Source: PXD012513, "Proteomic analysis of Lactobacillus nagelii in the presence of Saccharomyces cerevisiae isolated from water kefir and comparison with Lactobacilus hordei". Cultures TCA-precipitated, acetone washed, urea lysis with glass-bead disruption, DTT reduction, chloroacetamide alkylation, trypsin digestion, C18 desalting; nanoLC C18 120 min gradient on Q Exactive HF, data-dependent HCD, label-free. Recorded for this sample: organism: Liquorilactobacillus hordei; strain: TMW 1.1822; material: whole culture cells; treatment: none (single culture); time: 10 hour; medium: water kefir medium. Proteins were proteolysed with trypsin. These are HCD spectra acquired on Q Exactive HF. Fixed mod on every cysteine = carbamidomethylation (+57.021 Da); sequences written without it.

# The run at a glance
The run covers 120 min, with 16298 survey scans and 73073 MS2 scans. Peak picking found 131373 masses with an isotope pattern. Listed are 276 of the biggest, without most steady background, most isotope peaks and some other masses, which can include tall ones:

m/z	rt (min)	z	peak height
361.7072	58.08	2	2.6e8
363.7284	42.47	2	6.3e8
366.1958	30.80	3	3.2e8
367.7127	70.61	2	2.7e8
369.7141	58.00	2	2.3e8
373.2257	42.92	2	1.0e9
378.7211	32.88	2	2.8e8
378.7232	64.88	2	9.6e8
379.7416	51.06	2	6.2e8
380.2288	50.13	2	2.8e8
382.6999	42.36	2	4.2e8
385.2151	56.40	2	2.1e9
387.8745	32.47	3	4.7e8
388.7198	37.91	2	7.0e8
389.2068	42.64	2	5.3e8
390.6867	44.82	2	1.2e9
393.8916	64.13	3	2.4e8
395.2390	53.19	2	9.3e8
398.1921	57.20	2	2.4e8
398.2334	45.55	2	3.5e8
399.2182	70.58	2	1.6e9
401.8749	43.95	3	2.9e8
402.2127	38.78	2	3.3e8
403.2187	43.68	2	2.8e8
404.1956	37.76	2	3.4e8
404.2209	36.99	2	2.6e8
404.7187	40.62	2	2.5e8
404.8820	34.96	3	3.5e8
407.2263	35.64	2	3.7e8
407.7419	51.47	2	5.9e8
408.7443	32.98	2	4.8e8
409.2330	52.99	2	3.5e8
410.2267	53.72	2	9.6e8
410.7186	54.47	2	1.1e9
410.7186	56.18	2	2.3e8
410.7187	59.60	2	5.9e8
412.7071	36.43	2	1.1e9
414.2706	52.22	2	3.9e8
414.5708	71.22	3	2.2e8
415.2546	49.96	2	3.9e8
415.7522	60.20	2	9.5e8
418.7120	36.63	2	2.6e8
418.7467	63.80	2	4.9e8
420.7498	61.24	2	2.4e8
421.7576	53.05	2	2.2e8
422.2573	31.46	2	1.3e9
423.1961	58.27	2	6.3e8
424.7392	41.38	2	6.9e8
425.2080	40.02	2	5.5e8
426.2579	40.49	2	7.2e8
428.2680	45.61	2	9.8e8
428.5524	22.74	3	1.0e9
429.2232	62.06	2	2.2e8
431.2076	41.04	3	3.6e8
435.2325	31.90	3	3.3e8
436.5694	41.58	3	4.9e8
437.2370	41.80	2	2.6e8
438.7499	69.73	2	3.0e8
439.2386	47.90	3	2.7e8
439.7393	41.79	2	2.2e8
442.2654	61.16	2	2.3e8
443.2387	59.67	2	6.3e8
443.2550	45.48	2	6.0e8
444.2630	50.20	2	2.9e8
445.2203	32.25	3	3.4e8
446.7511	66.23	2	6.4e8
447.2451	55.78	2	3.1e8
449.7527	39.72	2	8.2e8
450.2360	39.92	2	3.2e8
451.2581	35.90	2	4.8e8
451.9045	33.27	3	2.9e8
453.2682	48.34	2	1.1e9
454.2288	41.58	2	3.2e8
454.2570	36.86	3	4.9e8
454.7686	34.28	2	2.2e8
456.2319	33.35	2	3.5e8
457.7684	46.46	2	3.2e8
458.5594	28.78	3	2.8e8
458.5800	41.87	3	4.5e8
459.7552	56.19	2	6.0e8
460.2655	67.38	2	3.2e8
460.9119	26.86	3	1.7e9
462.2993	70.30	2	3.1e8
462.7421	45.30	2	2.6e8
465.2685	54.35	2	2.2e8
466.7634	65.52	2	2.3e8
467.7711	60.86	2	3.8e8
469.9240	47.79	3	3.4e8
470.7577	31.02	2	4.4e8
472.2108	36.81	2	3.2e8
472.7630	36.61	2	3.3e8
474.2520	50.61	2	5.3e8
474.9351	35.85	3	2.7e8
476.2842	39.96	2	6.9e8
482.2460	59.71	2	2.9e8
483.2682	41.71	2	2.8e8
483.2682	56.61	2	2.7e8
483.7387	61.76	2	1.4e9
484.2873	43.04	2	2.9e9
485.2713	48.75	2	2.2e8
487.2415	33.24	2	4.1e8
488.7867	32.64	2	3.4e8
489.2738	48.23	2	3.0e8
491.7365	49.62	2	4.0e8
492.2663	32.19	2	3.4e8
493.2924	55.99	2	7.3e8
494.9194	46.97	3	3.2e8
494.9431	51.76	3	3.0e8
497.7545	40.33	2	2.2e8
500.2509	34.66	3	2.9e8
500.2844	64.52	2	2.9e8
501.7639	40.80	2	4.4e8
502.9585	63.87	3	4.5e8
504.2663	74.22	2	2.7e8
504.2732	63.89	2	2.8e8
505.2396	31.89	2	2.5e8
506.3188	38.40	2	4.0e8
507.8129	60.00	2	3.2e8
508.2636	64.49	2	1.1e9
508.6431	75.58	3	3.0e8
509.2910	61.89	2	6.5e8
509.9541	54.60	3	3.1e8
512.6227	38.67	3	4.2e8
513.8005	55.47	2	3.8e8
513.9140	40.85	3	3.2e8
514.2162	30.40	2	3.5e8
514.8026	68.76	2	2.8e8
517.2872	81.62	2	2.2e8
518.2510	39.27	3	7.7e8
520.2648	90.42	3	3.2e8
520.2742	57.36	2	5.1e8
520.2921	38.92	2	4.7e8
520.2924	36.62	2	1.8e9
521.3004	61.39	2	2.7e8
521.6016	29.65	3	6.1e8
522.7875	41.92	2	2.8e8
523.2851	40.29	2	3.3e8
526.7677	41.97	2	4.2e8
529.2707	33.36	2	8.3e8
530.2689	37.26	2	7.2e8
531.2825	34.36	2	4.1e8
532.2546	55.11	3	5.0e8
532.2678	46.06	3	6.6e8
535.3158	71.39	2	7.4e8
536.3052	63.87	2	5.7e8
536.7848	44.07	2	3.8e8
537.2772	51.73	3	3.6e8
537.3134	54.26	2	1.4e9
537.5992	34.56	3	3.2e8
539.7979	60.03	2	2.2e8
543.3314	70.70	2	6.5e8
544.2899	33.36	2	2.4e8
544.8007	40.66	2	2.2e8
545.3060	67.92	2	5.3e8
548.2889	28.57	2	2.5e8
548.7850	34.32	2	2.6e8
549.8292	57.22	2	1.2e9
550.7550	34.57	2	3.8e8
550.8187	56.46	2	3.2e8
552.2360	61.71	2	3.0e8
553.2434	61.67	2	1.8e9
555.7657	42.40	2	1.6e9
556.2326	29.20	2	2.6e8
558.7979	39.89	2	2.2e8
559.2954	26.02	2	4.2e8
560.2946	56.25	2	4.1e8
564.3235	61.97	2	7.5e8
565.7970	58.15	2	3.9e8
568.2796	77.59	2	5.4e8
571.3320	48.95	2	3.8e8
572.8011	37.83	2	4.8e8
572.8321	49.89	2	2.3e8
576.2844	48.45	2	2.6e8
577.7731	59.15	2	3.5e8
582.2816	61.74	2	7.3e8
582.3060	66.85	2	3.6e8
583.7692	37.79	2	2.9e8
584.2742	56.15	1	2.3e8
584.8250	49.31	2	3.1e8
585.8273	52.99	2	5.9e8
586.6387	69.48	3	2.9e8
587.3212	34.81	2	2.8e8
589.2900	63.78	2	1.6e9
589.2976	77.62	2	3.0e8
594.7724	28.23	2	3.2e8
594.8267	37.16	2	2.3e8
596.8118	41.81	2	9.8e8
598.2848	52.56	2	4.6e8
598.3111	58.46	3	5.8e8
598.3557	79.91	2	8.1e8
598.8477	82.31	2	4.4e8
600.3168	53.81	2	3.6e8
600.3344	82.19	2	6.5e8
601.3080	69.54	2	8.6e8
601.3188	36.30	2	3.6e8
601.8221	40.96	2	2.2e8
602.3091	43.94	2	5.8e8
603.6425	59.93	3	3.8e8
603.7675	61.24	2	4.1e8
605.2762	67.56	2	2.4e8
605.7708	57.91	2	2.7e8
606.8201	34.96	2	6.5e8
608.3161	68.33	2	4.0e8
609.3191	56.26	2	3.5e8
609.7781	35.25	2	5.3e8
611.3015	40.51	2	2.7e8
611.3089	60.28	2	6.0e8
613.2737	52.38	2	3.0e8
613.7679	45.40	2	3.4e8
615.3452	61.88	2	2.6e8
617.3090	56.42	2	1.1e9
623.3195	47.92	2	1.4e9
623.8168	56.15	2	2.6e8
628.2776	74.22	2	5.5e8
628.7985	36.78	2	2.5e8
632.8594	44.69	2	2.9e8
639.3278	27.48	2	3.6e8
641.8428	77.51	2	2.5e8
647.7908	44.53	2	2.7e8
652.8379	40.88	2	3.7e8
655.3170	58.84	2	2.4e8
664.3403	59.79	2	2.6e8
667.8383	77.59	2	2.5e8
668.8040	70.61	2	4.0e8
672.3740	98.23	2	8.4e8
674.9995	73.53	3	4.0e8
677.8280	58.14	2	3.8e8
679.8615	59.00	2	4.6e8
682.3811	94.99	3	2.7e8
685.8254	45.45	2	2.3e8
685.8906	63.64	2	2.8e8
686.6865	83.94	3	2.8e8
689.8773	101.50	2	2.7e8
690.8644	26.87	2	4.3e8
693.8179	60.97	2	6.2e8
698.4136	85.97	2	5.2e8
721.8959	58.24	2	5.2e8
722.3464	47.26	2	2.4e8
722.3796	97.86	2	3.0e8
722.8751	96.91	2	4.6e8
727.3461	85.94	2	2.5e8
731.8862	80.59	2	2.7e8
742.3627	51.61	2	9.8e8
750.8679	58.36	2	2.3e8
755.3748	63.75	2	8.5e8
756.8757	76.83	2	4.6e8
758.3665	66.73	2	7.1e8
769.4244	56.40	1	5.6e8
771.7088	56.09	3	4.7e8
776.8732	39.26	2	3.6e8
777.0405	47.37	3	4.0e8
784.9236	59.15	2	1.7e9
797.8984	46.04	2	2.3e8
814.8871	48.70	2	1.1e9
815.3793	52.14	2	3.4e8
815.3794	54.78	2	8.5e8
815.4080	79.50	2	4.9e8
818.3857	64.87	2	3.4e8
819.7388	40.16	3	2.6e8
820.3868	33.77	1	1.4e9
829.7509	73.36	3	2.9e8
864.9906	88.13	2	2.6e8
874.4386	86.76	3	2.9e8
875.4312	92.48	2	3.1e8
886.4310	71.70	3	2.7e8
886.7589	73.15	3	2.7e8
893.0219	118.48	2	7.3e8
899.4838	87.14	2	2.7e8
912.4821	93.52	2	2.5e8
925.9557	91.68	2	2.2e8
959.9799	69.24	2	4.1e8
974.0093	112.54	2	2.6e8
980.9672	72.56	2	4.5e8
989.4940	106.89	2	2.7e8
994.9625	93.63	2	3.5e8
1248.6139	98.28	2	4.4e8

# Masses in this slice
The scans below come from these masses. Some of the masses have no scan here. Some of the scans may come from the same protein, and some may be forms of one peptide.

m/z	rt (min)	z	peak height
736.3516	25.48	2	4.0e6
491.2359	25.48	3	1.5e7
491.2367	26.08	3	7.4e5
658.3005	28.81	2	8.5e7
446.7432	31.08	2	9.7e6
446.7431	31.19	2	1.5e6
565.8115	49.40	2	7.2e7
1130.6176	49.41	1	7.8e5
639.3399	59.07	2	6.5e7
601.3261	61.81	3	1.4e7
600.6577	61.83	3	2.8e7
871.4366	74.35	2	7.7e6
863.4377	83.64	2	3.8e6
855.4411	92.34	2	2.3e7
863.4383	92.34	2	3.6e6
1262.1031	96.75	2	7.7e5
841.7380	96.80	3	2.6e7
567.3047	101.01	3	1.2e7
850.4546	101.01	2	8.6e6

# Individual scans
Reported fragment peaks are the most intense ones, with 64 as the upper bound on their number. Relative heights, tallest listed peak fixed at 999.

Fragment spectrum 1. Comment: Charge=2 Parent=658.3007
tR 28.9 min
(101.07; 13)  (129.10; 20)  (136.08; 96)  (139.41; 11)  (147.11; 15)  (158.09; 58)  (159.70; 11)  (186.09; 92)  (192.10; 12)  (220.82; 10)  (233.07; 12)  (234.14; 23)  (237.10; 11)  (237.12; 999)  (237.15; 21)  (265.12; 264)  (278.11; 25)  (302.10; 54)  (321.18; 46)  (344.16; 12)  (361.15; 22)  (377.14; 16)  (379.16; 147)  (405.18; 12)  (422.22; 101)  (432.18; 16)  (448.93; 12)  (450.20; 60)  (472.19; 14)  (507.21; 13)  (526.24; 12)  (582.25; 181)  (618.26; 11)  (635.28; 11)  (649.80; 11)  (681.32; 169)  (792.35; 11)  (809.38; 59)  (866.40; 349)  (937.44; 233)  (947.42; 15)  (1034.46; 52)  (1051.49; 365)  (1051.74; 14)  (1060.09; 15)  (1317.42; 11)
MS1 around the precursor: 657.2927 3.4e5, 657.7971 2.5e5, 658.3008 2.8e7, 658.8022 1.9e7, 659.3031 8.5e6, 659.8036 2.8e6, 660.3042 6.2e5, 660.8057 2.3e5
Candidates:
1) TYNAGQVCTSSK: confident
From: Succinate-semialdehyde dehydrogenase (BSQ49_00475, A0A3S6QRG7, Liquorilactobacillus hordei)
Peaks accounted for: {"101.07": "imm. Q", "129.10": "y1-H2O", "136.08": "imm. Y", "147.11": "y1", "158.09": "internal NA-CO", "186.09": "internal NA", "234.14": "y2", "237.12": "a2", "265.12": "b2", "278.11": "internal YN", "321.18": "y3", "361.15": "b3-H2O", "379.16": "b3", "422.22": "y4", "432.18": "b4-H2O", "450.20": "b4", "507.21": "b5", "526.24": "y10++", "582.25": "y5", "618.26": "b6-NH3", "635.28": "b6", "681.32": "y6", "792.35": "y7-NH3", "809.38": "y7", "866.40": "y8", "937.44": "y9", "1034.46": "y10-NH3", "1051.49": "y10"}

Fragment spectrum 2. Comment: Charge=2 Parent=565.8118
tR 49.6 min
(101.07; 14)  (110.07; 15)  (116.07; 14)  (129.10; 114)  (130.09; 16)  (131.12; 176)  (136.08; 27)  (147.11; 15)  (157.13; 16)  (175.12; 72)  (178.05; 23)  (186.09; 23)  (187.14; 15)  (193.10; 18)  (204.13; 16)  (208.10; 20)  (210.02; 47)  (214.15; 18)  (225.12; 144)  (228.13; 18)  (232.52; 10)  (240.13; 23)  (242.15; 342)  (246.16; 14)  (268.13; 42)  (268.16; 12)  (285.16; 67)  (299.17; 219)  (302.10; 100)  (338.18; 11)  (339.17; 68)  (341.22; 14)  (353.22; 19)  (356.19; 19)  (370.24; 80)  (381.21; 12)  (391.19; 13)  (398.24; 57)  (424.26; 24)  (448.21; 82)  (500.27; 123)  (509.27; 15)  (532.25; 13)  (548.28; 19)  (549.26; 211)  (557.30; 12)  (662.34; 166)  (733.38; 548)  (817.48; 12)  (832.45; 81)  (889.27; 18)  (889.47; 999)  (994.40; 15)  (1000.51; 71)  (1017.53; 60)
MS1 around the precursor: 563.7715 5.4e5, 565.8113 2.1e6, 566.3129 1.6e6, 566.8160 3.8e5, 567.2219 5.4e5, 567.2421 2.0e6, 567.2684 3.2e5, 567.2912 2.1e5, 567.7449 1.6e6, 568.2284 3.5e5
Candidates:
1) IQGVALTGSER: confident
From: Succinate-semialdehyde dehydrogenase (BSQ49_00475, A0A3S6QRG7, Liquorilactobacillus hordei)
Peaks accounted for: {"101.07": "imm. Q", "175.12": "y1", "186.09": "internal QG", "214.15": "a2", "225.12": "b2-NH3", "228.13": "internal GVA", "242.15": "b2", "285.16": "internal QGV", "299.17": "b3", "341.22": "internal GVAL", "356.19": "internal QGVA", "370.24": "a4", "381.21": "b4-NH3", "391.19": "y3", "398.24": "b4", "500.27": "y10-H2O++", "509.27": "y10++", "549.26": "y5", "557.30": "prec-NH3++", "662.34": "y6", "733.38": "y7", "832.45": "y8", "889.47": "y9", "1000.51": "y10-NH3", "1017.53": "y10"}

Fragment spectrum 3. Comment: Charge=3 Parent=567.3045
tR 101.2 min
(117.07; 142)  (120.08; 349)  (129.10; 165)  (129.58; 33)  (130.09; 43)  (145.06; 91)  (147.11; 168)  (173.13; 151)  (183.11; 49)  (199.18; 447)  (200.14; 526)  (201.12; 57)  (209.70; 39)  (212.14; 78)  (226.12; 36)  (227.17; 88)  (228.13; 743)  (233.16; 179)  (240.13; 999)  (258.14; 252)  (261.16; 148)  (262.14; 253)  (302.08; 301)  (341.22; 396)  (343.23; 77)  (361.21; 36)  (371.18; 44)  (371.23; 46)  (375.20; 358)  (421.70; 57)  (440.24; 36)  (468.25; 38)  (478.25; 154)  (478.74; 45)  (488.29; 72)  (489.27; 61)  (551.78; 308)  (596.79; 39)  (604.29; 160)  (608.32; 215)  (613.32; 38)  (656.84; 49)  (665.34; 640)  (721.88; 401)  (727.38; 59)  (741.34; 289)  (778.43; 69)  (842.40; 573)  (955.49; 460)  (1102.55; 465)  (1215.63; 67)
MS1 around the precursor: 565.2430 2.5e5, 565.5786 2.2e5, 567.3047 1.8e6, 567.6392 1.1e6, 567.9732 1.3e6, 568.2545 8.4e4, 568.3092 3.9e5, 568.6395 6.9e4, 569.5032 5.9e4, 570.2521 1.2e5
Candidates:
1) GSLINLFLTHDQVDK: confident
From: Succinate-semialdehyde dehydrogenase (BSQ49_00475, A0A3S6QRG7, Liquorilactobacillus hordei)
Peaks accounted for: {"117.07": "a2", "120.08": "imm. F", "129.10": "y1-H2O", "130.09": "y1-NH3", "145.06": "b2", "147.11": "y1", "173.13": "internal SL-CO", "183.11": "internal SL-H2O", "199.18": "internal LI-CO", "200.14": "internal IN-CO", "201.12": "internal SL", "227.17": "internal LI", "228.13": "internal IN", "233.16": "internal LF-CO", "240.13": "b3-H2O", "258.14": "b3", "261.16": "internal LF", "262.14": "y2", "341.22": "internal LIN", "343.23": "a4", "361.21": "y3", "371.18": "y6++", "371.23": "b4", "375.20": "internal NLF", "421.70": "y7++", "468.25": "b5-NH3", "478.25": "y8++", "488.29": "internal INLF", "489.27": "y4", "551.78": "y9++", "604.29": "y5", "608.32": "y10++", "656.84": "y11-NH3++", "665.34": "y11++", "721.88": "y12++", "741.34": "y6", "778.43": "y13++", "842.40": "y7", "955.49": "y8", "1102.55": "y9", "1215.63": "y10"}

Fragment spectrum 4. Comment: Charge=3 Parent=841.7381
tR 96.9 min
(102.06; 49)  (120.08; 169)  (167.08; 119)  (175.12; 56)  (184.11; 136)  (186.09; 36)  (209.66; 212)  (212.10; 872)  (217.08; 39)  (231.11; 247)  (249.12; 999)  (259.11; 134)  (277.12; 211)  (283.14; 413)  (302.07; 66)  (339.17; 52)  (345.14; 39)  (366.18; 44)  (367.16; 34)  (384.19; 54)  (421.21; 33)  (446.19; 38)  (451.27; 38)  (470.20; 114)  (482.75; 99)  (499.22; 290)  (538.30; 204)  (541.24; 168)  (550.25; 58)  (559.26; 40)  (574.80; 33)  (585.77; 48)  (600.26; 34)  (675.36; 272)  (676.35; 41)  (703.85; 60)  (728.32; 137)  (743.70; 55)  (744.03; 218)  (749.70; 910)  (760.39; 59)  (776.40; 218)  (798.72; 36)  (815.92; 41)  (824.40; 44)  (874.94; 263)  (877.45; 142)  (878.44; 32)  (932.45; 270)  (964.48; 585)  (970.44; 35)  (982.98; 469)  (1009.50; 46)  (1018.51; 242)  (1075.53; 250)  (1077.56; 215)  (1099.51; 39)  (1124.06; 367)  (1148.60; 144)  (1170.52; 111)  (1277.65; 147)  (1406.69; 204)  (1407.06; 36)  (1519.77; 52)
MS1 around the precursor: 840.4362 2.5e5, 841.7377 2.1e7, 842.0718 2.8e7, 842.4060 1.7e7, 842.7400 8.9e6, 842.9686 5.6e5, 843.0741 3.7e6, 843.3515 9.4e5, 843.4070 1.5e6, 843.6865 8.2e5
Candidates:
1) EFPNATDTQIEEALSTTHSLYR: confident
From: Succinate-semialdehyde dehydrogenase (BSQ49_00475, A0A3S6QRG7, Liquorilactobacillus hordei)
Peaks accounted for: {"102.06": "a1", "120.08": "imm. F", "175.12": "y1", "184.11": "internal PN-CO", "186.09": "internal NA", "212.10": "internal PN", "217.08": "internal TD", "249.12": "a2", "259.11": "b2-H2O", "277.12": "b2", "283.14": "internal PNA", "345.14": "internal DTQ", "384.19": "internal PNAT", "446.19": "internal TDTQ", "451.27": "y3", "470.20": "b4-H2O", "482.75": "y8++", "499.22": "internal PNATD", "538.30": "y4", "541.24": "b5-H2O", "574.80": "y10++", "600.26": "internal PNATDT", "675.36": "y5", "703.85": "y12++", "749.70": "y20+++", "760.39": "y13++", "776.40": "y6", "798.72": "y21+++", "874.94": "y15++", "877.45": "y7", "932.45": "y16++", "964.48": "y8", "982.98": "y17++", "1009.50": "y18-H2O++", "1018.51": "y18++", "1075.53": "y19++", "1077.56": "y9", "1099.51": "b10-H2O", "1124.06": "y20++", "1148.60": "y10", "1277.65": "y11", "1406.69": "y12", "1519.77": "y13"}

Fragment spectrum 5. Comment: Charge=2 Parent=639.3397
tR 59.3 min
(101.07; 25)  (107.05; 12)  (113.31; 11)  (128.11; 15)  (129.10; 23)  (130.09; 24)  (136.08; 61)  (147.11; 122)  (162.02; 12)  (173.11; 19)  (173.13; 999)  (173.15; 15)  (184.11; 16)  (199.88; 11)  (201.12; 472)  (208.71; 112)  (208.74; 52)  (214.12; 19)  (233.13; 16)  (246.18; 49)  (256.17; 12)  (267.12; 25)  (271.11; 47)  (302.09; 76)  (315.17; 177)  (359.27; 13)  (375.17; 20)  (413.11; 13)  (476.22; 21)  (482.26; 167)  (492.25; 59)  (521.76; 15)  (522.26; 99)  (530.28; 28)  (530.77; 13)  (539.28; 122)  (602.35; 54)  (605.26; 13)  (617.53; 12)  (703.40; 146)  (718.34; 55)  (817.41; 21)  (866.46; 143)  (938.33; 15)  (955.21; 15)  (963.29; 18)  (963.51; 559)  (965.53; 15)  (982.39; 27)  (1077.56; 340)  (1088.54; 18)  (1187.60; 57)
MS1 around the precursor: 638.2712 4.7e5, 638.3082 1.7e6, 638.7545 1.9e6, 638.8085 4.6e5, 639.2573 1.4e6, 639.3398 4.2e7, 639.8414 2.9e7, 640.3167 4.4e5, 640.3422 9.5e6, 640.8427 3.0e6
Candidates:
1) TVNPYTNELVK: confident
From: Succinate-semialdehyde dehydrogenase (BSQ49_00475, A0A3S6QRG7, Liquorilactobacillus hordei)
Peaks accounted for: {"129.10": "y1-H2O", "130.09": "y1-NH3", "136.08": "imm. Y", "147.11": "y1", "173.13": "a2", "201.12": "b2", "214.12": "internal VN", "246.18": "y2", "315.17": "b3", "359.27": "y3", "375.17": "internal NPY", "476.22": "internal NPYT", "482.26": "y8++", "530.28": "y9-H2O++", "530.77": "y9-NH3++", "539.28": "y9++", "602.35": "y5", "605.26": "internal PYTNE", "703.40": "y6", "718.34": "internal PYTNEL", "866.46": "y7", "963.51": "y8", "1077.56": "y9"}

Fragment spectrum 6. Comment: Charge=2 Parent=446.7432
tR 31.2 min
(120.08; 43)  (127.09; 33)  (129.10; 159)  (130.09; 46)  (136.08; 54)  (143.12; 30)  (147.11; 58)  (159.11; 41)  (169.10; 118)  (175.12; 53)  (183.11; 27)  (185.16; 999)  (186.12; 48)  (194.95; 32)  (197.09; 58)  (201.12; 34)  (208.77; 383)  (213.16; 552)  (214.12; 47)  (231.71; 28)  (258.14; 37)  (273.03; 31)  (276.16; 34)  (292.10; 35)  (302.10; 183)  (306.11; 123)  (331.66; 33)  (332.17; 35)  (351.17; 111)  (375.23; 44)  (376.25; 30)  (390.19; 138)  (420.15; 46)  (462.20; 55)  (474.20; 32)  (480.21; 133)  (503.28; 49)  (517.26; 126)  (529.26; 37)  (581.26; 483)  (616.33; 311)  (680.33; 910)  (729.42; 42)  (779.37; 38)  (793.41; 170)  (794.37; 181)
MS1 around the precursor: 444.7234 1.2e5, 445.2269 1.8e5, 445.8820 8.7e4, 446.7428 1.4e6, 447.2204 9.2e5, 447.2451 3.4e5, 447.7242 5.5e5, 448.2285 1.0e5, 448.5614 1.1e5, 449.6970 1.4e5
Candidates:
1) VLVTEM(ox)GK: confident
From: Succinate-semialdehyde dehydrogenase (BSQ49_00475, A0A3S6QRG7, Liquorilactobacillus hordei)
Peaks accounted for: {"129.10": "y1-H2O", "130.09": "y1-NH3", "147.11": "y1", "183.11": "internal VT-H2O", "185.16": "a2", "186.12": "y2-H2O", "201.12": "internal VT", "213.16": "b2", "331.66": "y6-H2O++", "351.17": "y3", "462.20": "y4-H2O", "480.21": "y4", "517.26": "y5-CH4SO", "581.26": "y5", "680.33": "y6", "729.42": "y7-CH4SO", "793.41": "y7"}

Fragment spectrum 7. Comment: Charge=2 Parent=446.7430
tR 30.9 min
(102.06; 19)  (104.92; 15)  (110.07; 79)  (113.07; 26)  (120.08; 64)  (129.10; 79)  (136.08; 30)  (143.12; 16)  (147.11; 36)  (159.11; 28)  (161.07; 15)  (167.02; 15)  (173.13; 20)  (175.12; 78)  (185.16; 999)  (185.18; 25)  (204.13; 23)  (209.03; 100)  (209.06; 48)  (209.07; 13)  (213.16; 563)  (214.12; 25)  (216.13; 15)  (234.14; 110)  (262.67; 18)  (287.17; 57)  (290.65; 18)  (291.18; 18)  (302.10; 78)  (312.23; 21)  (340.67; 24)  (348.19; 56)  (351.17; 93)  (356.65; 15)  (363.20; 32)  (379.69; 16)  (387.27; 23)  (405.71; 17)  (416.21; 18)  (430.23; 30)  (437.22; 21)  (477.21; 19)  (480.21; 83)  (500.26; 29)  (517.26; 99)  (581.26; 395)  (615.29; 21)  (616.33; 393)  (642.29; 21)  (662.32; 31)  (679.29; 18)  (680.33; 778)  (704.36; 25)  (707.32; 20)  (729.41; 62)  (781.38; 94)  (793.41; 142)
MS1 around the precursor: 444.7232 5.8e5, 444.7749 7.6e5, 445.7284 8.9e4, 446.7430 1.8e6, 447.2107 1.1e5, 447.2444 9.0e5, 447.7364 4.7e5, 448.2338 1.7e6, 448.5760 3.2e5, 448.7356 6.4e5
Same precursor as scan 6 and at about the same time. The peaks in common include scan 6's b2, y1, y3, y4, y5, y6 and y7.
Candidates:
1) VLVTEM(ox)GK: confident
From: Succinate-semialdehyde dehydrogenase (BSQ49_00475, A0A3S6QRG7, Liquorilactobacillus hordei)
Peaks accounted for: {"102.06": "imm. E", "129.10": "y1-H2O", "147.11": "y1", "185.16": "a2", "204.13": "y2", "213.16": "b2", "287.17": "y3-CH4SO", "312.23": "b3", "340.67": "y6++", "351.17": "y3", "416.21": "y4-CH4SO", "480.21": "y4", "517.26": "y5-CH4SO", "581.26": "y5", "616.33": "y6-CH4SO", "662.32": "y6-H2O", "680.33": "y6", "729.41": "y7-CH4SO", "793.41": "y7"}

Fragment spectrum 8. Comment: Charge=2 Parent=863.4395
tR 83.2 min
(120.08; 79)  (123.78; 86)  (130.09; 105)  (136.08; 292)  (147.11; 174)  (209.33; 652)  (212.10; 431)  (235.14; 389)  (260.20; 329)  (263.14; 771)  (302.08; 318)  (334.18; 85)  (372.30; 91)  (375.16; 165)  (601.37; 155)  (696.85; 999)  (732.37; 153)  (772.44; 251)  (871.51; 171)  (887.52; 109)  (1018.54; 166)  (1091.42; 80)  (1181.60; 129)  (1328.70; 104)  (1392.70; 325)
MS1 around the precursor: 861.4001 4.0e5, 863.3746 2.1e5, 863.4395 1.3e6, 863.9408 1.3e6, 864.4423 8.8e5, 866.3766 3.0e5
Candidates:
1) VYAPNYM(ox)VGNPMILK: confident
From: Succinate-semialdehyde dehydrogenase (BSQ49_00475, A0A3S6QRG7, Liquorilactobacillus hordei)
Peaks accounted for: {"130.09": "y1-NH3", "136.08": "imm. Y", "147.11": "y1", "212.10": "internal PN", "235.14": "a2", "260.20": "y2", "263.14": "b2", "334.18": "b3", "375.16": "internal PNY", "601.37": "y5", "696.85": "y12++", "732.37": "y13++", "772.44": "y7", "871.51": "y8", "1018.54": "y9", "1181.60": "y10", "1328.70": "y12-CH4SO", "1392.70": "y12"}

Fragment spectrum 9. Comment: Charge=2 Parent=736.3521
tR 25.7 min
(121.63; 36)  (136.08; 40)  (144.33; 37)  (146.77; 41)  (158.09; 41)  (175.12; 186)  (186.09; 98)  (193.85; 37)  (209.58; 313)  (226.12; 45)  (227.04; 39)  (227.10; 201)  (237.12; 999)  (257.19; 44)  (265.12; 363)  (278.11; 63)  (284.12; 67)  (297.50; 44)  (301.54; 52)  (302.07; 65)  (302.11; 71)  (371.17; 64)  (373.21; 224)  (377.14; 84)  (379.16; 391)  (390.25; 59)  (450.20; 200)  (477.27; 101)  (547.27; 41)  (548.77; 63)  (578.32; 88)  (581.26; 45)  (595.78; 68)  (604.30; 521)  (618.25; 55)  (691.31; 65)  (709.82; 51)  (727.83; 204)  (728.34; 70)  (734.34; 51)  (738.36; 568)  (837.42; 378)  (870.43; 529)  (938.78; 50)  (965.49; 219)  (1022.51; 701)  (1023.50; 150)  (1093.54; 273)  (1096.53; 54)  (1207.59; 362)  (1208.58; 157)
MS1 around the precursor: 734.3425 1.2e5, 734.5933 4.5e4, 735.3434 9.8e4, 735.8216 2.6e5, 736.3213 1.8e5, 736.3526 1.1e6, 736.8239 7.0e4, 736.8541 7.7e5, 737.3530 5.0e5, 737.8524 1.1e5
Against scan 1, the neutral mass is about 156.10 Da heavier. Shared peaks include that scan's b2, b3 and b4. Shifted by that mass: scan 1's y2 to 390.25 (y3 here), y3 to 477.27 (y4 here), y4 to 578.32 (y5 here), y5 to 738.36 (y6 here), y6 to 837.42 (y7 here).
Candidates:
1) TYNAGQVCTSSKR: confident
From: Succinate-semialdehyde dehydrogenase (BSQ49_00475, A0A3S6QRG7, Liquorilactobacillus hordei)
Peaks accounted for: {"136.08": "imm. Y", "158.09": "y1-NH3", "175.12": "y1", "186.09": "internal NA", "237.12": "a2", "265.12": "b2", "278.11": "internal YN", "371.17": "internal NAGQ", "379.16": "b3", "390.25": "y3", "450.20": "b4", "477.27": "y4", "547.27": "y10++", "578.32": "y5", "595.78": "y11-NH3++", "604.30": "y11++", "618.25": "b6-NH3", "727.83": "prec-NH3++", "734.34": "b7", "738.36": "y6", "837.42": "y7", "965.49": "y8", "1022.51": "y9", "1093.54": "y10", "1207.59": "y11"}

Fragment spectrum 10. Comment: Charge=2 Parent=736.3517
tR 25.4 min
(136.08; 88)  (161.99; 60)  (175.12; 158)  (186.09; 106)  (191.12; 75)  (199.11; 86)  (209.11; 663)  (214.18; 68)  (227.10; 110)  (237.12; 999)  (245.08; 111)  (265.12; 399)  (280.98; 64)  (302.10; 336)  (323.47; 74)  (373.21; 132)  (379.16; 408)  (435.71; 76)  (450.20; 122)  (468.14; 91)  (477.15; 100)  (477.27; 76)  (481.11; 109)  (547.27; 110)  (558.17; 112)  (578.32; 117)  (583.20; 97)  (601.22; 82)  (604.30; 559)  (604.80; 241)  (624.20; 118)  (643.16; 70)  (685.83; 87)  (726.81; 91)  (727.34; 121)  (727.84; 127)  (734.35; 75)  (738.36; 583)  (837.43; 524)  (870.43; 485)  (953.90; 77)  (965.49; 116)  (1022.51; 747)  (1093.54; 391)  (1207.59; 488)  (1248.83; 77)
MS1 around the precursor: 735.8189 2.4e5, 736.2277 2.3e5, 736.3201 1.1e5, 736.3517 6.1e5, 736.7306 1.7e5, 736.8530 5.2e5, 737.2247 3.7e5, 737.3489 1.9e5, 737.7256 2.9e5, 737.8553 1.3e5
Same precursor as scan 9 and at about the same time. Shared peaks include scan 9's y6, y7, y8, y9, y10, y10++, y11 and y11++.
Candidates:
1) TYNAGQVCTSSKR: confident
From: Succinate-semialdehyde dehydrogenase (BSQ49_00475, A0A3S6QRG7, Liquorilactobacillus hordei)
Peaks accounted for: {"136.08": "imm. Y", "175.12": "y1", "186.09": "internal NA", "237.12": "a2", "265.12": "b2", "379.16": "b3", "450.20": "b4", "477.27": "y4", "547.27": "y10++", "578.32": "y5", "604.30": "y11++", "685.83": "y12++", "727.34": "prec-H2O++", "727.84": "prec-NH3++", "734.35": "b7", "738.36": "y6", "837.43": "y7", "965.49": "y8", "1022.51": "y9", "1093.54": "y10", "1207.59": "y11"}

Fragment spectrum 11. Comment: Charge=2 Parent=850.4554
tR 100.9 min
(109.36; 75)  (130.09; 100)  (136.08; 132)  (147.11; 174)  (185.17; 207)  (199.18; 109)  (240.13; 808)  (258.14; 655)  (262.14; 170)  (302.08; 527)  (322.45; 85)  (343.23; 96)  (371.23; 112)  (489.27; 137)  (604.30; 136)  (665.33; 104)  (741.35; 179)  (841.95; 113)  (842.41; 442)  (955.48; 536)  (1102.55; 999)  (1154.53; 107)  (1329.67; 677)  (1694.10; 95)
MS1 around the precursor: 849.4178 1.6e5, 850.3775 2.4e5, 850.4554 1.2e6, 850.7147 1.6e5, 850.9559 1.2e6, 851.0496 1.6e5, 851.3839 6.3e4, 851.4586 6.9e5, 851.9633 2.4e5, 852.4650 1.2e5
Same neutral mass as scan 3, in a different charge state and at about the same time. Shared peaks include scan 3's b4, y1, y2, y4, y6, y7, y8 and y9.
Candidates:
1) GSLINLFLTHDQVDK: confident
From: Succinate-semialdehyde dehydrogenase (BSQ49_00475, A0A3S6QRG7, Liquorilactobacillus hordei)
Peaks accounted for: {"130.09": "y1-NH3", "147.11": "y1", "240.13": "b3-H2O", "258.14": "b3", "262.14": "y2", "343.23": "a4", "371.23": "b4", "489.27": "y4", "741.35": "y6", "841.95": "prec-NH3++", "842.41": "y7", "955.48": "y8", "1102.55": "y9", "1329.67": "y11"}

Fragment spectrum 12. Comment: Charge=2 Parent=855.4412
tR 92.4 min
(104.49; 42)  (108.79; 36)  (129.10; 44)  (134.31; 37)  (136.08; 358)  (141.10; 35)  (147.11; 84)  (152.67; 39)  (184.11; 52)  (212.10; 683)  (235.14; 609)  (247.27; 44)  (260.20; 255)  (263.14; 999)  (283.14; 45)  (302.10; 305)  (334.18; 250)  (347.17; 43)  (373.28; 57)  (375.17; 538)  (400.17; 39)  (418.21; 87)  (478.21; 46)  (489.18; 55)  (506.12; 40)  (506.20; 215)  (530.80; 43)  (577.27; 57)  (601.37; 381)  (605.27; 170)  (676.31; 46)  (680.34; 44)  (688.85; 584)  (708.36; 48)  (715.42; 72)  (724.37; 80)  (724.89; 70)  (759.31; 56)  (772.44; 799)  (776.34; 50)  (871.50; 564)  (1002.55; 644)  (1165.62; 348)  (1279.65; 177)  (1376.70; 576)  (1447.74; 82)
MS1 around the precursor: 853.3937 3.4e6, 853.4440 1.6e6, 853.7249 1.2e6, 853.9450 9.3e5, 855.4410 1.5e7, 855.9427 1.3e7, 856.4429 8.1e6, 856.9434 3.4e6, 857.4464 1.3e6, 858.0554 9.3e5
Against scan 8, this peptide measures about 16.00 Da lighter. Recurring here: that scan's b2, b3, y1, y2, y5, y7 and y8. Moved by the same mass, divided by the ion's charge: scan 8's y9 to 1002.55, y12 to 1376.70, y12++ to 688.85, y13++ to 724.37.
Candidates:
1) VYAPNYMVGNPMILK: confident
From: Succinate-semialdehyde dehydrogenase (BSQ49_00475, A0A3S6QRG7, Liquorilactobacillus hordei)
Peaks accounted for: {"129.10": "y1-H2O", "136.08": "imm. Y", "147.11": "y1", "184.11": "internal PN-CO", "212.10": "internal PN", "235.14": "a2", "260.20": "y2", "263.14": "b2", "283.14": "internal APN", "334.18": "b3", "373.28": "y3", "375.17": "internal PNY", "400.17": "internal GNPM", "506.20": "internal PNYM", "601.37": "y5", "605.27": "internal PNYMV", "680.34": "y12-NH3++", "688.85": "y12++", "715.42": "y6", "724.37": "y13++", "772.44": "y7", "871.50": "y8", "1002.55": "y9", "1279.65": "y11", "1376.70": "y12", "1447.74": "y13"}

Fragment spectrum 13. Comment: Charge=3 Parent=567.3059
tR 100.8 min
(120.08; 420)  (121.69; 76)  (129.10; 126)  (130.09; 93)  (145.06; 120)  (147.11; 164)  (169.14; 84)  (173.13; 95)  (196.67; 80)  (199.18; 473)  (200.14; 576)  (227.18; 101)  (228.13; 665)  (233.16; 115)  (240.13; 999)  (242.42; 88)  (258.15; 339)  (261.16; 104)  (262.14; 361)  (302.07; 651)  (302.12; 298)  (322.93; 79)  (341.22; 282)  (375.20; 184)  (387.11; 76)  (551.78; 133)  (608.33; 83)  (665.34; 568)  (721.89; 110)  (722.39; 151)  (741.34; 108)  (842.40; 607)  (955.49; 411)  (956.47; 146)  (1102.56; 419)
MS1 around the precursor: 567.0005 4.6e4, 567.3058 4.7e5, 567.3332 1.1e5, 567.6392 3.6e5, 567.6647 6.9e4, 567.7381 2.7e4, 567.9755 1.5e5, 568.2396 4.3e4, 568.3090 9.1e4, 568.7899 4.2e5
Same neutral mass as scan 11, in a different charge state and at about the same time. The peaks in common include scan 11's b3, y1, y2, y7, y8 and y9.
Candidates:
1) GSLINLFLTHDQVDK: confident
From: Succinate-semialdehyde dehydrogenase (BSQ49_00475, A0A3S6QRG7, Liquorilactobacillus hordei)
Peaks accounted for: {"120.08": "imm. F", "129.10": "y1-H2O", "130.09": "y1-NH3", "145.06": "b2", "147.11": "y1", "199.18": "internal LI-CO", "200.14": "internal IN-CO", "227.18": "internal LI", "228.13": "internal IN", "233.16": "internal LF-CO", "240.13": "b3-H2O", "258.15": "b3", "261.16": "internal LF", "262.14": "y2", "341.22": "internal LIN", "375.20": "internal NLF", "551.78": "y9++", "608.33": "y10++", "665.34": "y11++", "721.89": "y12++", "722.39": "y12++ isotope", "842.40": "y7", "955.49": "y8", "1102.56": "y9"}

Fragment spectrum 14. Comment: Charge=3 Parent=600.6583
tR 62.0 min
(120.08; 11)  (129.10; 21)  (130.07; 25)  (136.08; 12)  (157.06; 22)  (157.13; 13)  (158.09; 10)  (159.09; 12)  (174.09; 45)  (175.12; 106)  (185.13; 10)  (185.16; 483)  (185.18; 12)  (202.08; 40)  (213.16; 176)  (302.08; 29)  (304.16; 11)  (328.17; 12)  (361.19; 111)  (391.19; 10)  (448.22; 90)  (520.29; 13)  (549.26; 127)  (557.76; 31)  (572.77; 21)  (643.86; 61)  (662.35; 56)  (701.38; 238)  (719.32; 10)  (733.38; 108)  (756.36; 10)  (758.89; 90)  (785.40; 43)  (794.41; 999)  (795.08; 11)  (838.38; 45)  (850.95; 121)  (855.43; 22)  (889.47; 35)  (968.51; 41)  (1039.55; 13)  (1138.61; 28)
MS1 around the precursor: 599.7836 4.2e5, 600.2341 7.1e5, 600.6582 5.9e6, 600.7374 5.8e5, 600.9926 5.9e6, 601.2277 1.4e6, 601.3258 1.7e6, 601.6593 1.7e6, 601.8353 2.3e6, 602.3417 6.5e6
Relative to scan 2, the neutral mass is about 669.34 Da heavier. Shared peaks include that scan's y1, y3, y5, y6, y7 and y9. Shifted by that mass: that scan's b3 to 968.51 (b9 here).
Candidates:
1) VIADDRIQGVALTGSER: confident
From: Succinate-semialdehyde dehydrogenase (BSQ49_00475, A0A3S6QRG7, Liquorilactobacillus hordei)
Peaks accounted for: {"157.13": "internal IA-CO", "158.09": "y1-NH3", "175.12": "y1", "185.13": "internal IA", "185.16": "a2", "213.16": "b2", "304.16": "y2", "391.19": "y3", "448.22": "y4", "549.26": "y5", "643.86": "y12++", "662.35": "y6", "701.38": "y13++", "733.38": "y7", "758.89": "y14++", "785.40": "y15-H2O++", "794.41": "y15++", "850.95": "y16++", "889.47": "y9", "968.51": "b9", "1138.61": "b11"}

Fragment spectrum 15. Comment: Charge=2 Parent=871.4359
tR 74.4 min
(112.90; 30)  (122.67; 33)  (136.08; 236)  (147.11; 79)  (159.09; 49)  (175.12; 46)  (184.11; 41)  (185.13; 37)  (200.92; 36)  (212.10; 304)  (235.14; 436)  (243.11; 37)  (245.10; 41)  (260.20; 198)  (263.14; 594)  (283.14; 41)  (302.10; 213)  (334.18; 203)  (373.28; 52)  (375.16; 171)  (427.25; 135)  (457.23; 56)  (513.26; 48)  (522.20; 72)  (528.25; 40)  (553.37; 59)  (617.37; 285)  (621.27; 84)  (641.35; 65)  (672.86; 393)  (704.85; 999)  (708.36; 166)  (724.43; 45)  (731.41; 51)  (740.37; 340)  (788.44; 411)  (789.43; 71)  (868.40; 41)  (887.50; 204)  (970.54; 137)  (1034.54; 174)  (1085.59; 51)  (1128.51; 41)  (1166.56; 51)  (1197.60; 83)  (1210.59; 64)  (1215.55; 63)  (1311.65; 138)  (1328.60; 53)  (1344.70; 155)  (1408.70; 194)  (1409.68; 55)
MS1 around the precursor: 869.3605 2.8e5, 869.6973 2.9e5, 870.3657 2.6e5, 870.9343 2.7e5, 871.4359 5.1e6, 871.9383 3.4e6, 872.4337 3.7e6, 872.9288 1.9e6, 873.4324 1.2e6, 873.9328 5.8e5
Compared with scan 8, the neutral mass is about 15.99 Da heavier. The peaks in common include that scan's b2, b3, y1 and y2. Shifted by that mass: that scan's y5 to 617.37, y7 to 788.44, y8 to 887.50, y9 to 1034.54, y10 to 1197.60.
Candidates:
1) VYAPNYM(ox)VGNPM(ox)ILK: confident
From: Succinate-semialdehyde dehydrogenase (BSQ49_00475, A0A3S6QRG7, Liquorilactobacillus hordei)
Peaks accounted for: {"136.08": "imm. Y", "147.11": "y1", "184.11": "internal PN-CO", "212.10": "internal PN", "235.14": "a2", "245.10": "internal PM(ox)", "260.20": "y2", "263.14": "b2", "283.14": "internal APN", "334.18": "b3", "373.28": "y3", "375.16": "internal PNY", "522.20": "internal PNYM(ox)", "553.37": "y5-CH4SO", "617.37": "y5", "621.27": "internal PNYM(ox)V", "672.86": "y12-CH4SO++", "704.85": "y12++", "724.43": "y7-CH4SO", "731.41": "y6", "740.37": "y13++", "788.44": "y7", "887.50": "y8", "970.54": "y9-CH4SO", "1034.54": "y9", "1197.60": "y10", "1311.65": "y11", "1344.70": "y12-CH4SO", "1408.70": "y12"}

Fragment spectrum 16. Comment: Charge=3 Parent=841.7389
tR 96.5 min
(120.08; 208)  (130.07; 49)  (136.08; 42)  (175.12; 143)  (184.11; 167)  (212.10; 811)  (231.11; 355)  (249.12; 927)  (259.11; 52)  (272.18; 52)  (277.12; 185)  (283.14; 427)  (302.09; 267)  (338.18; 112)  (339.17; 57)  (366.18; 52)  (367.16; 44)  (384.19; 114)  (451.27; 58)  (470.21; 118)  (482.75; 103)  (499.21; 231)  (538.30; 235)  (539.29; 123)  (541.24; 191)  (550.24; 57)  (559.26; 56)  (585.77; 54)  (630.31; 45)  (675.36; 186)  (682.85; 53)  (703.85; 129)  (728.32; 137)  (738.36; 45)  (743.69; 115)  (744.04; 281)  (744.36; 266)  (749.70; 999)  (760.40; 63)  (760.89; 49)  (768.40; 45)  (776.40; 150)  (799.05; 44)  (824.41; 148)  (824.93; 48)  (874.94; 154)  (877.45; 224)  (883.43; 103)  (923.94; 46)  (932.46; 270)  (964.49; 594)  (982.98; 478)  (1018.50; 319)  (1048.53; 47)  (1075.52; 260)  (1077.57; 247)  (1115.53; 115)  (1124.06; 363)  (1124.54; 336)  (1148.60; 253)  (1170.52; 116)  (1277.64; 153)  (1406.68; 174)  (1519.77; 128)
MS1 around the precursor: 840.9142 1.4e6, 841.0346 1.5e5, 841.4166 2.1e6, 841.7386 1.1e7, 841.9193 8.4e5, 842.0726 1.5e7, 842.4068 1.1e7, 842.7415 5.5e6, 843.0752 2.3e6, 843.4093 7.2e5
Same precursor as scan 4 and at about the same time. Recurring here: scan 4's y13++, y15++, y16++, y17++, y18++, y19++, y20++ and y20+++.
Candidates:
1) EFPNATDTQIEEALSTTHSLYR: confident
From: Succinate-semialdehyde dehydrogenase (BSQ49_00475, A0A3S6QRG7, Liquorilactobacillus hordei)
Peaks accounted for: {"120.08": "imm. F", "136.08": "imm. Y", "175.12": "y1", "184.11": "internal PN-CO", "212.10": "internal PN", "249.12": "a2", "259.11": "b2-H2O", "277.12": "b2", "283.14": "internal PNA", "338.18": "y2", "384.19": "internal PNAT", "451.27": "y3", "470.21": "b4-H2O", "482.75": "y8++", "499.21": "internal PNATD", "538.30": "y4", "539.29": "y9++", "541.24": "b5-H2O", "559.26": "b5", "675.36": "y5", "703.85": "y12++", "749.70": "y20+++", "760.40": "y13++", "776.40": "y6", "824.41": "y14++", "874.94": "y15++", "877.45": "y7", "923.94": "y16-NH3++", "932.46": "y16++", "964.49": "y8", "982.98": "y17++", "1018.50": "y18++", "1075.52": "y19++", "1077.57": "y9", "1115.53": "y20-NH3++", "1124.06": "y20++", "1148.60": "y10", "1277.64": "y11", "1406.68": "y12", "1519.77": "y13"}

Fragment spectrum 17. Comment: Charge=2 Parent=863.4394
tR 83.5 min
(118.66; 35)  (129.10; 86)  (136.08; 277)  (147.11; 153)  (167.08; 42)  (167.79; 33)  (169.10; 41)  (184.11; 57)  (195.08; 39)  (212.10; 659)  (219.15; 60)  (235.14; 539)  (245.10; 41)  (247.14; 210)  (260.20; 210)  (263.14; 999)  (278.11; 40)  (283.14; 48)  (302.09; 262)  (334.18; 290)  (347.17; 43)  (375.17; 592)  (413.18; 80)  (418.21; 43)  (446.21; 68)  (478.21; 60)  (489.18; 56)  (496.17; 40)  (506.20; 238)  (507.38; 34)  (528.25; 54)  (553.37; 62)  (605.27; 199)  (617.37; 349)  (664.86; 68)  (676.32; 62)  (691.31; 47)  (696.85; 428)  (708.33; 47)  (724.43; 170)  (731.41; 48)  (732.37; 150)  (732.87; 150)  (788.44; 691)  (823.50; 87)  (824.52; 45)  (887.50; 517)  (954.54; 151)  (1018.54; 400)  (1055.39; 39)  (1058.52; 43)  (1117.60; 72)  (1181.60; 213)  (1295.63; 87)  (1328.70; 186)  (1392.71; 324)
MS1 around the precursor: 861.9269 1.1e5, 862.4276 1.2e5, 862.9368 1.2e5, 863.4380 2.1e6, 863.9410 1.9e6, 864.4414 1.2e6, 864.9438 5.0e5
Same precursor as scan 8 and at about the same time. A modification may sit on another residue here, which would move the fragments between the two sites. The peaks in common include scan 8's b3, y1, y2, y9, y10, y12, y12++ and y13++.
Candidates:
1) VYAPNYMVGNPM(ox)ILK: confident
From: Succinate-semialdehyde dehydrogenase (BSQ49_00475, A0A3S6QRG7, Liquorilactobacillus hordei)
Peaks accounted for: {"129.10": "y1-H2O", "136.08": "imm. Y", "147.11": "y1", "169.10": "internal AP", "184.11": "internal PN-CO", "212.10": "internal PN", "235.14": "a2", "245.10": "internal PM(ox)", "260.20": "y2", "263.14": "b2", "278.11": "internal NY", "283.14": "internal APN", "334.18": "b3", "375.17": "internal PNY", "446.21": "internal YAPN", "506.20": "internal PNYM", "528.25": "b5-NH3", "553.37": "y5-CH4SO", "605.27": "internal PNYMV", "617.37": "y5", "664.86": "y12-CH4SO++", "691.31": "b6-NH3", "696.85": "y12++", "708.33": "b6", "724.43": "y7-CH4SO", "731.41": "y6", "732.37": "y13++", "732.87": "y13++ isotope", "788.44": "y7", "823.50": "y8-CH4SO", "887.50": "y8", "954.54": "y9-CH4SO", "1018.54": "y9", "1117.60": "y10-CH4SO", "1181.60": "y10", "1328.70": "y12-CH4SO", "1392.71": "y12"}

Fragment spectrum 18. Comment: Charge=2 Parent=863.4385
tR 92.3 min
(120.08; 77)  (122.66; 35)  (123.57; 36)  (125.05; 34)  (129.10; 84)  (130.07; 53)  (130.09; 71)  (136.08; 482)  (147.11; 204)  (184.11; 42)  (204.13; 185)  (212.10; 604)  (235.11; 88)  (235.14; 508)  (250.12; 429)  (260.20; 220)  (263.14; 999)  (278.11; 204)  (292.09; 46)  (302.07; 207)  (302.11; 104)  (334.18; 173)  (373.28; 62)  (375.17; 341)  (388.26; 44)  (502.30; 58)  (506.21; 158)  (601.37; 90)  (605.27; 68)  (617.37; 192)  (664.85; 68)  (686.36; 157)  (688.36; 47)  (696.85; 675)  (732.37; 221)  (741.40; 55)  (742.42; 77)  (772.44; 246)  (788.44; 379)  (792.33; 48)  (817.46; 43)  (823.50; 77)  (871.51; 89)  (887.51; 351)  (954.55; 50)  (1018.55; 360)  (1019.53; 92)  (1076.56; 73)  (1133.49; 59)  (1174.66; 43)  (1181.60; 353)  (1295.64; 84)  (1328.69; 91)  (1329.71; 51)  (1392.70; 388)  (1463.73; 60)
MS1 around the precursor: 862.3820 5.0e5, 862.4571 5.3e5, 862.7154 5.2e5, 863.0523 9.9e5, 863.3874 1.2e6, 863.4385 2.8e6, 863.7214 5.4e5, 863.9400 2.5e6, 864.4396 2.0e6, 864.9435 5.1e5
The same precursor as scan 17, but 9 min later. The peaks in common include scan 17's y5, y7, y8, y9, y10, y12, y12++ and y13++.
Candidates:
1) VYAPNYMVGNPM(ox)ILK: probable
From: Succinate-semialdehyde dehydrogenase (BSQ49_00475, A0A3S6QRG7, Liquorilactobacillus hordei)
Peaks accounted for: {"129.10": "y1-H2O", "130.09": "y1-NH3", "136.08": "imm. Y", "147.11": "y1", "184.11": "internal PN-CO", "212.10": "internal PN", "235.11": "internal YA", "235.14": "a2", "250.12": "internal NY-CO", "260.20": "y2", "263.14": "b2", "278.11": "internal NY", "334.18": "b3", "373.28": "y3", "375.17": "internal PNY", "506.21": "internal PNYM", "605.27": "internal PNYMV", "617.37": "y5", "664.85": "y12-CH4SO++", "696.85": "y12++", "732.37": "y13++", "788.44": "y7", "823.50": "y8-CH4SO", "887.51": "y8", "954.55": "y9-CH4SO", "1018.55": "y9", "1181.60": "y10", "1295.64": "y11", "1392.70": "y12", "1463.73": "y13"}

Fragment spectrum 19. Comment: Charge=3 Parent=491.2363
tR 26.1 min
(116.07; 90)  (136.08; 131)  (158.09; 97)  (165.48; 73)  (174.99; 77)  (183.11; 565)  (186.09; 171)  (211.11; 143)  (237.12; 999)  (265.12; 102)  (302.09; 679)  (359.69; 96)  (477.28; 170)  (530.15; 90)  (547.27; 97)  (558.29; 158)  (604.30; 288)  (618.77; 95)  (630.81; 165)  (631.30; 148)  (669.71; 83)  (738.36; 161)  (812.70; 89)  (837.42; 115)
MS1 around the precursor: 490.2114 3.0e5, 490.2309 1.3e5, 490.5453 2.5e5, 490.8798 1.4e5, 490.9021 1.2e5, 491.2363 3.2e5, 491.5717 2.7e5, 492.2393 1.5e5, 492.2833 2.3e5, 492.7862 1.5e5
Same neutral mass as scan 10, in a different charge state. Shared peaks include that scan's b2, y4, y6, y7, y10++ and y11++.
Candidates:
1) TYNAGQVCTSSKR: probable
From: Succinate-semialdehyde dehydrogenase (BSQ49_00475, A0A3S6QRG7, Liquorilactobacillus hordei)
Peaks accounted for: {"136.08": "imm. Y", "158.09": "y1-NH3", "186.09": "internal NA", "237.12": "a2", "265.12": "b2", "477.28": "y4", "547.27": "y10++", "604.30": "y11++", "738.36": "y6", "837.42": "y7"}

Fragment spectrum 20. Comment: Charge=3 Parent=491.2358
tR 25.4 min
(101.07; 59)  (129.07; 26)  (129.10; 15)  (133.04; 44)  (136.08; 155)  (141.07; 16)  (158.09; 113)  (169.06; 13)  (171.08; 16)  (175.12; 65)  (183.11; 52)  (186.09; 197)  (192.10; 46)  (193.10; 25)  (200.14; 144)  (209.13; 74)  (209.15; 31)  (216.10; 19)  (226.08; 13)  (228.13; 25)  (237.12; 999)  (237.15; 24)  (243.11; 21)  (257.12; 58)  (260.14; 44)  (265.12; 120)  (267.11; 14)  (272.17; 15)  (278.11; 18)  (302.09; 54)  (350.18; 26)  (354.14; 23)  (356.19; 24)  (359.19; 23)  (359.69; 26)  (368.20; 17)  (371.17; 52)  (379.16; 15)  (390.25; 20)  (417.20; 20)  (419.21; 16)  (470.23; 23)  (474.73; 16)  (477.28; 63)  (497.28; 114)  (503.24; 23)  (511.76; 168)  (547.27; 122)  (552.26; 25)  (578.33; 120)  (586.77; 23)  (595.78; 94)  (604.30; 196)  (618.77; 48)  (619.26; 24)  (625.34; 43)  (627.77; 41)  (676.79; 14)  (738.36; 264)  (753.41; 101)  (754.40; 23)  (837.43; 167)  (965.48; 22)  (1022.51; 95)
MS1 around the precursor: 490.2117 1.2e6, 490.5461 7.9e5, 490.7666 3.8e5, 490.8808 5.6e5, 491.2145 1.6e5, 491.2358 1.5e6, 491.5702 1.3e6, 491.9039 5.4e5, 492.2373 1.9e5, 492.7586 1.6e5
Same precursor as scan 19. Shared peaks include that scan's b2, y4, y6, y7, y10++ and y11++.
Candidates:
1) TYNAGQVCTSSKR: confident
From: Succinate-semialdehyde dehydrogenase (BSQ49_00475, A0A3S6QRG7, Liquorilactobacillus hordei)
Peaks accounted for: {"101.07": "imm. Q", "129.07": "internal AG", "133.04": "imm. C(cam)", "136.08": "imm. Y", "158.09": "y1-NH3", "175.12": "y1", "186.09": "internal NA", "200.14": "internal QV-CO", "228.13": "internal QV", "237.12": "a2", "243.11": "internal NAG", "257.12": "internal AGQ", "265.12": "b2", "278.11": "internal YN", "356.19": "internal AGQV", "371.17": "internal NAGQ", "379.16": "b3", "390.25": "y3", "419.21": "y7++", "474.73": "y8-NH3++", "477.28": "y4", "503.24": "y9-NH3++", "511.76": "y9++", "547.27": "y10++", "578.33": "y5", "595.78": "y11-NH3++", "604.30": "y11++", "738.36": "y6", "837.43": "y7", "965.48": "y8", "1022.51": "y9"}

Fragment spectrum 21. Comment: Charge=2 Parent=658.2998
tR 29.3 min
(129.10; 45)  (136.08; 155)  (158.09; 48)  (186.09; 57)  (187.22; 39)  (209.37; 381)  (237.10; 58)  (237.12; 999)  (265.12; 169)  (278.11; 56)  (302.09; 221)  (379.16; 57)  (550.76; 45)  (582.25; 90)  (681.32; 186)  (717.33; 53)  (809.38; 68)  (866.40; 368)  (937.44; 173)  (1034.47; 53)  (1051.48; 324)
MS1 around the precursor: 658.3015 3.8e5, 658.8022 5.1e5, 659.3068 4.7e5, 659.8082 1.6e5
Same precursor as scan 1 and at about the same time. Shared peaks include scan 1's b2, b3, y5, y6, y7, y8, y9 and y10.
Candidates:
1) TYNAGQVCTSSK: confident
From: Succinate-semialdehyde dehydrogenase (BSQ49_00475, A0A3S6QRG7, Liquorilactobacillus hordei)
Peaks accounted for: {"129.10": "y1-H2O", "136.08": "imm. Y", "158.09": "internal NA-CO", "186.09": "internal NA", "237.12": "a2", "265.12": "b2", "278.11": "internal YN", "379.16": "b3", "582.25": "y5", "681.32": "y6", "809.38": "y7", "866.40": "y8", "937.44": "y9", "1051.48": "y10"}

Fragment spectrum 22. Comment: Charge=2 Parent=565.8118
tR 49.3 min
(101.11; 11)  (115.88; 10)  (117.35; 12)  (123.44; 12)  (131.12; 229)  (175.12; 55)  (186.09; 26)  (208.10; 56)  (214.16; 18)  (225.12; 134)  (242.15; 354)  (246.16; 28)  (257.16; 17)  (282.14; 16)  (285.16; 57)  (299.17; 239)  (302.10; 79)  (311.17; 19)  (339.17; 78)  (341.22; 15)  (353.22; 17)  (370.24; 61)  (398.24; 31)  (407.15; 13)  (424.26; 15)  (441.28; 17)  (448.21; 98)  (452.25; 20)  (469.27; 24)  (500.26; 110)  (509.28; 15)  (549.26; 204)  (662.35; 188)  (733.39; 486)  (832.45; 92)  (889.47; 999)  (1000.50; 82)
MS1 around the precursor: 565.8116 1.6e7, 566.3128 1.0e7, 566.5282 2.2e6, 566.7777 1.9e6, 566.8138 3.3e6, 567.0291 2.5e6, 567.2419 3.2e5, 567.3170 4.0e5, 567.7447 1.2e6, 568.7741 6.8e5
Same precursor as scan 2 and at about the same time. Shared peaks include that scan's b3, b4, y1, y5, y6, y7, y8 and y9.
Candidates:
1) IQGVALTGSER: confident
From: Succinate-semialdehyde dehydrogenase (BSQ49_00475, A0A3S6QRG7, Liquorilactobacillus hordei)
Peaks accounted for: {"175.12": "y1", "186.09": "internal QG", "214.16": "a2", "225.12": "b2-NH3", "242.15": "b2", "282.14": "b3-NH3", "285.16": "internal QGV", "299.17": "b3", "341.22": "internal GVAL", "370.24": "a4", "398.24": "b4", "441.28": "a5", "448.21": "y4", "469.27": "b5", "500.26": "y10-H2O++", "549.26": "y5", "662.35": "y6", "733.39": "y7", "832.45": "y8", "889.47": "y9", "1000.50": "y10-NH3"}

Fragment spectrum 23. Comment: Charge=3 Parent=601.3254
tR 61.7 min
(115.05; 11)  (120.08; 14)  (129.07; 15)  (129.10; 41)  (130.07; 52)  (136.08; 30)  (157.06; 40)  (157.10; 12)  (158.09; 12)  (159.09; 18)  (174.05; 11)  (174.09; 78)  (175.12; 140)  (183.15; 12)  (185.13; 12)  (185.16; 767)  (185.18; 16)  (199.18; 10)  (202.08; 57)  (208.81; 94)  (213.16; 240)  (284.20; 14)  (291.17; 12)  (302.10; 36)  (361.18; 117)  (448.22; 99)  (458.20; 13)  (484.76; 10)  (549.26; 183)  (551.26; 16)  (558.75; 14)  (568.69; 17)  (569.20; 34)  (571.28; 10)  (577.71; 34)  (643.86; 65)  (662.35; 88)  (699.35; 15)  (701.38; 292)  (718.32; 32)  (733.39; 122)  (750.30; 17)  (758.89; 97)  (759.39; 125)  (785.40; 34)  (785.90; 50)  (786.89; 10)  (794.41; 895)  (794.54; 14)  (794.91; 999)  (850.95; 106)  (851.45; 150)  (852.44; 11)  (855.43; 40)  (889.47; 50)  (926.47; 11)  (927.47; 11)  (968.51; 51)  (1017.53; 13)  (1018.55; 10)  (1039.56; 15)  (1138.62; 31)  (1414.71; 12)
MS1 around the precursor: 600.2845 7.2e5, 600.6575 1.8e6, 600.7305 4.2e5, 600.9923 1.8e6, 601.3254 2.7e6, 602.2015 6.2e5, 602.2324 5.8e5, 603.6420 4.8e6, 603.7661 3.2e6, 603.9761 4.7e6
Candidates:
1) VIADDRIQGVALTGSER as its M+2 isotope: confident
From: Succinate-semialdehyde dehydrogenase (BSQ49_00475, A0A3S6QRG7, Liquorilactobacillus hordei)
Peaks accounted for: {"129.10": "internal GV-CO", "157.10": "internal GV", "158.09": "y1-NH3", "175.12": "y1", "185.16": "a2", "213.16": "b2", "284.20": "b3", "448.22": "y4", "484.76": "b9++", "549.26": "y5", "643.86": "y12++", "662.35": "y6", "701.38": "y13++", "733.39": "y7", "758.89": "y14++", "759.39": "y14++ isotope", "785.40": "y15-H2O++", "785.90": "y15-NH3++", "794.41": "y15++", "794.91": "y15++ isotope", "850.95": "y16++", "851.45": "y16++ isotope", "889.47": "y9", "968.51": "b9", "1017.53": "y10", "1138.62": "b11"}

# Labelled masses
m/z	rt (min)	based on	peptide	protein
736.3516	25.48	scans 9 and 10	TYNAGQVCTSSKR	Succinate-semialdehyde dehydrogenase (A0A3S6QRG7)
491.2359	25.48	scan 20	TYNAGQVCTSSKR	Succinate-semialdehyde dehydrogenase (A0A3S6QRG7)
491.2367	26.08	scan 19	TYNAGQVCTSSKR	Succinate-semialdehyde dehydrogenase (A0A3S6QRG7)
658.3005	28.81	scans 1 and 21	TYNAGQVCTSSK	Succinate-semialdehyde dehydrogenase (A0A3S6QRG7)
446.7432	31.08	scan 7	VLVTEM(ox)GK	Succinate-semialdehyde dehydrogenase (A0A3S6QRG7)
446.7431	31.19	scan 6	VLVTEM(ox)GK	Succinate-semialdehyde dehydrogenase (A0A3S6QRG7)
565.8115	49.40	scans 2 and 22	IQGVALTGSER	Succinate-semialdehyde dehydrogenase (A0A3S6QRG7)
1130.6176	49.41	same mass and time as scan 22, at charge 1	IQGVALTGSER	Succinate-semialdehyde dehydrogenase (A0A3S6QRG7)
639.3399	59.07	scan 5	TVNPYTNELVK	Succinate-semialdehyde dehydrogenase (A0A3S6QRG7)
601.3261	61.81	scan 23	VIADDRIQGVALTGSER as its M+2 isotope	Succinate-semialdehyde dehydrogenase (A0A3S6QRG7)
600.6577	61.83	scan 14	VIADDRIQGVALTGSER	Succinate-semialdehyde dehydrogenase (A0A3S6QRG7)
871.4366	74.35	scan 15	VYAPNYM(ox)VGNPM(ox)ILK	Succinate-semialdehyde dehydrogenase (A0A3S6QRG7)
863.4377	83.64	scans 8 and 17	VYAPNYM(ox)VGNPMILK	Succinate-semialdehyde dehydrogenase (A0A3S6QRG7)
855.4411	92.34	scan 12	VYAPNYMVGNPMILK	Succinate-semialdehyde dehydrogenase (A0A3S6QRG7)
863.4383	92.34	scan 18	VYAPNYMVGNPM(ox)ILK	Succinate-semialdehyde dehydrogenase (A0A3S6QRG7)
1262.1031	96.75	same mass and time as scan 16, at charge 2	EFPNATDTQIEEALSTTHSLYR	Succinate-semialdehyde dehydrogenase (A0A3S6QRG7)
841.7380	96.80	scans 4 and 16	EFPNATDTQIEEALSTTHSLYR	Succinate-semialdehyde dehydrogenase (A0A3S6QRG7)
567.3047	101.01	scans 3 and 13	GSLINLFLTHDQVDK	Succinate-semialdehyde dehydrogenase (A0A3S6QRG7)
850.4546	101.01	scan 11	GSLINLFLTHDQVDK	Succinate-semialdehyde dehydrogenase (A0A3S6QRG7)

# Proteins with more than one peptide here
- Scans 1, 2, 3, 4, 5, 6, 7, 8, 9, 10, 11, 12, 13, 14, 15, 16, 17, 18, 19, 20, 21, 22 and 23: 9 peptides of Succinate-semialdehyde dehydrogenase (BSQ49_00475, A0A3S6QRG7, Liquorilactobacillus hordei). These scans cover residues 5-37, 68-75, 140-154, 178-209 and 255-267 of its 467 residues.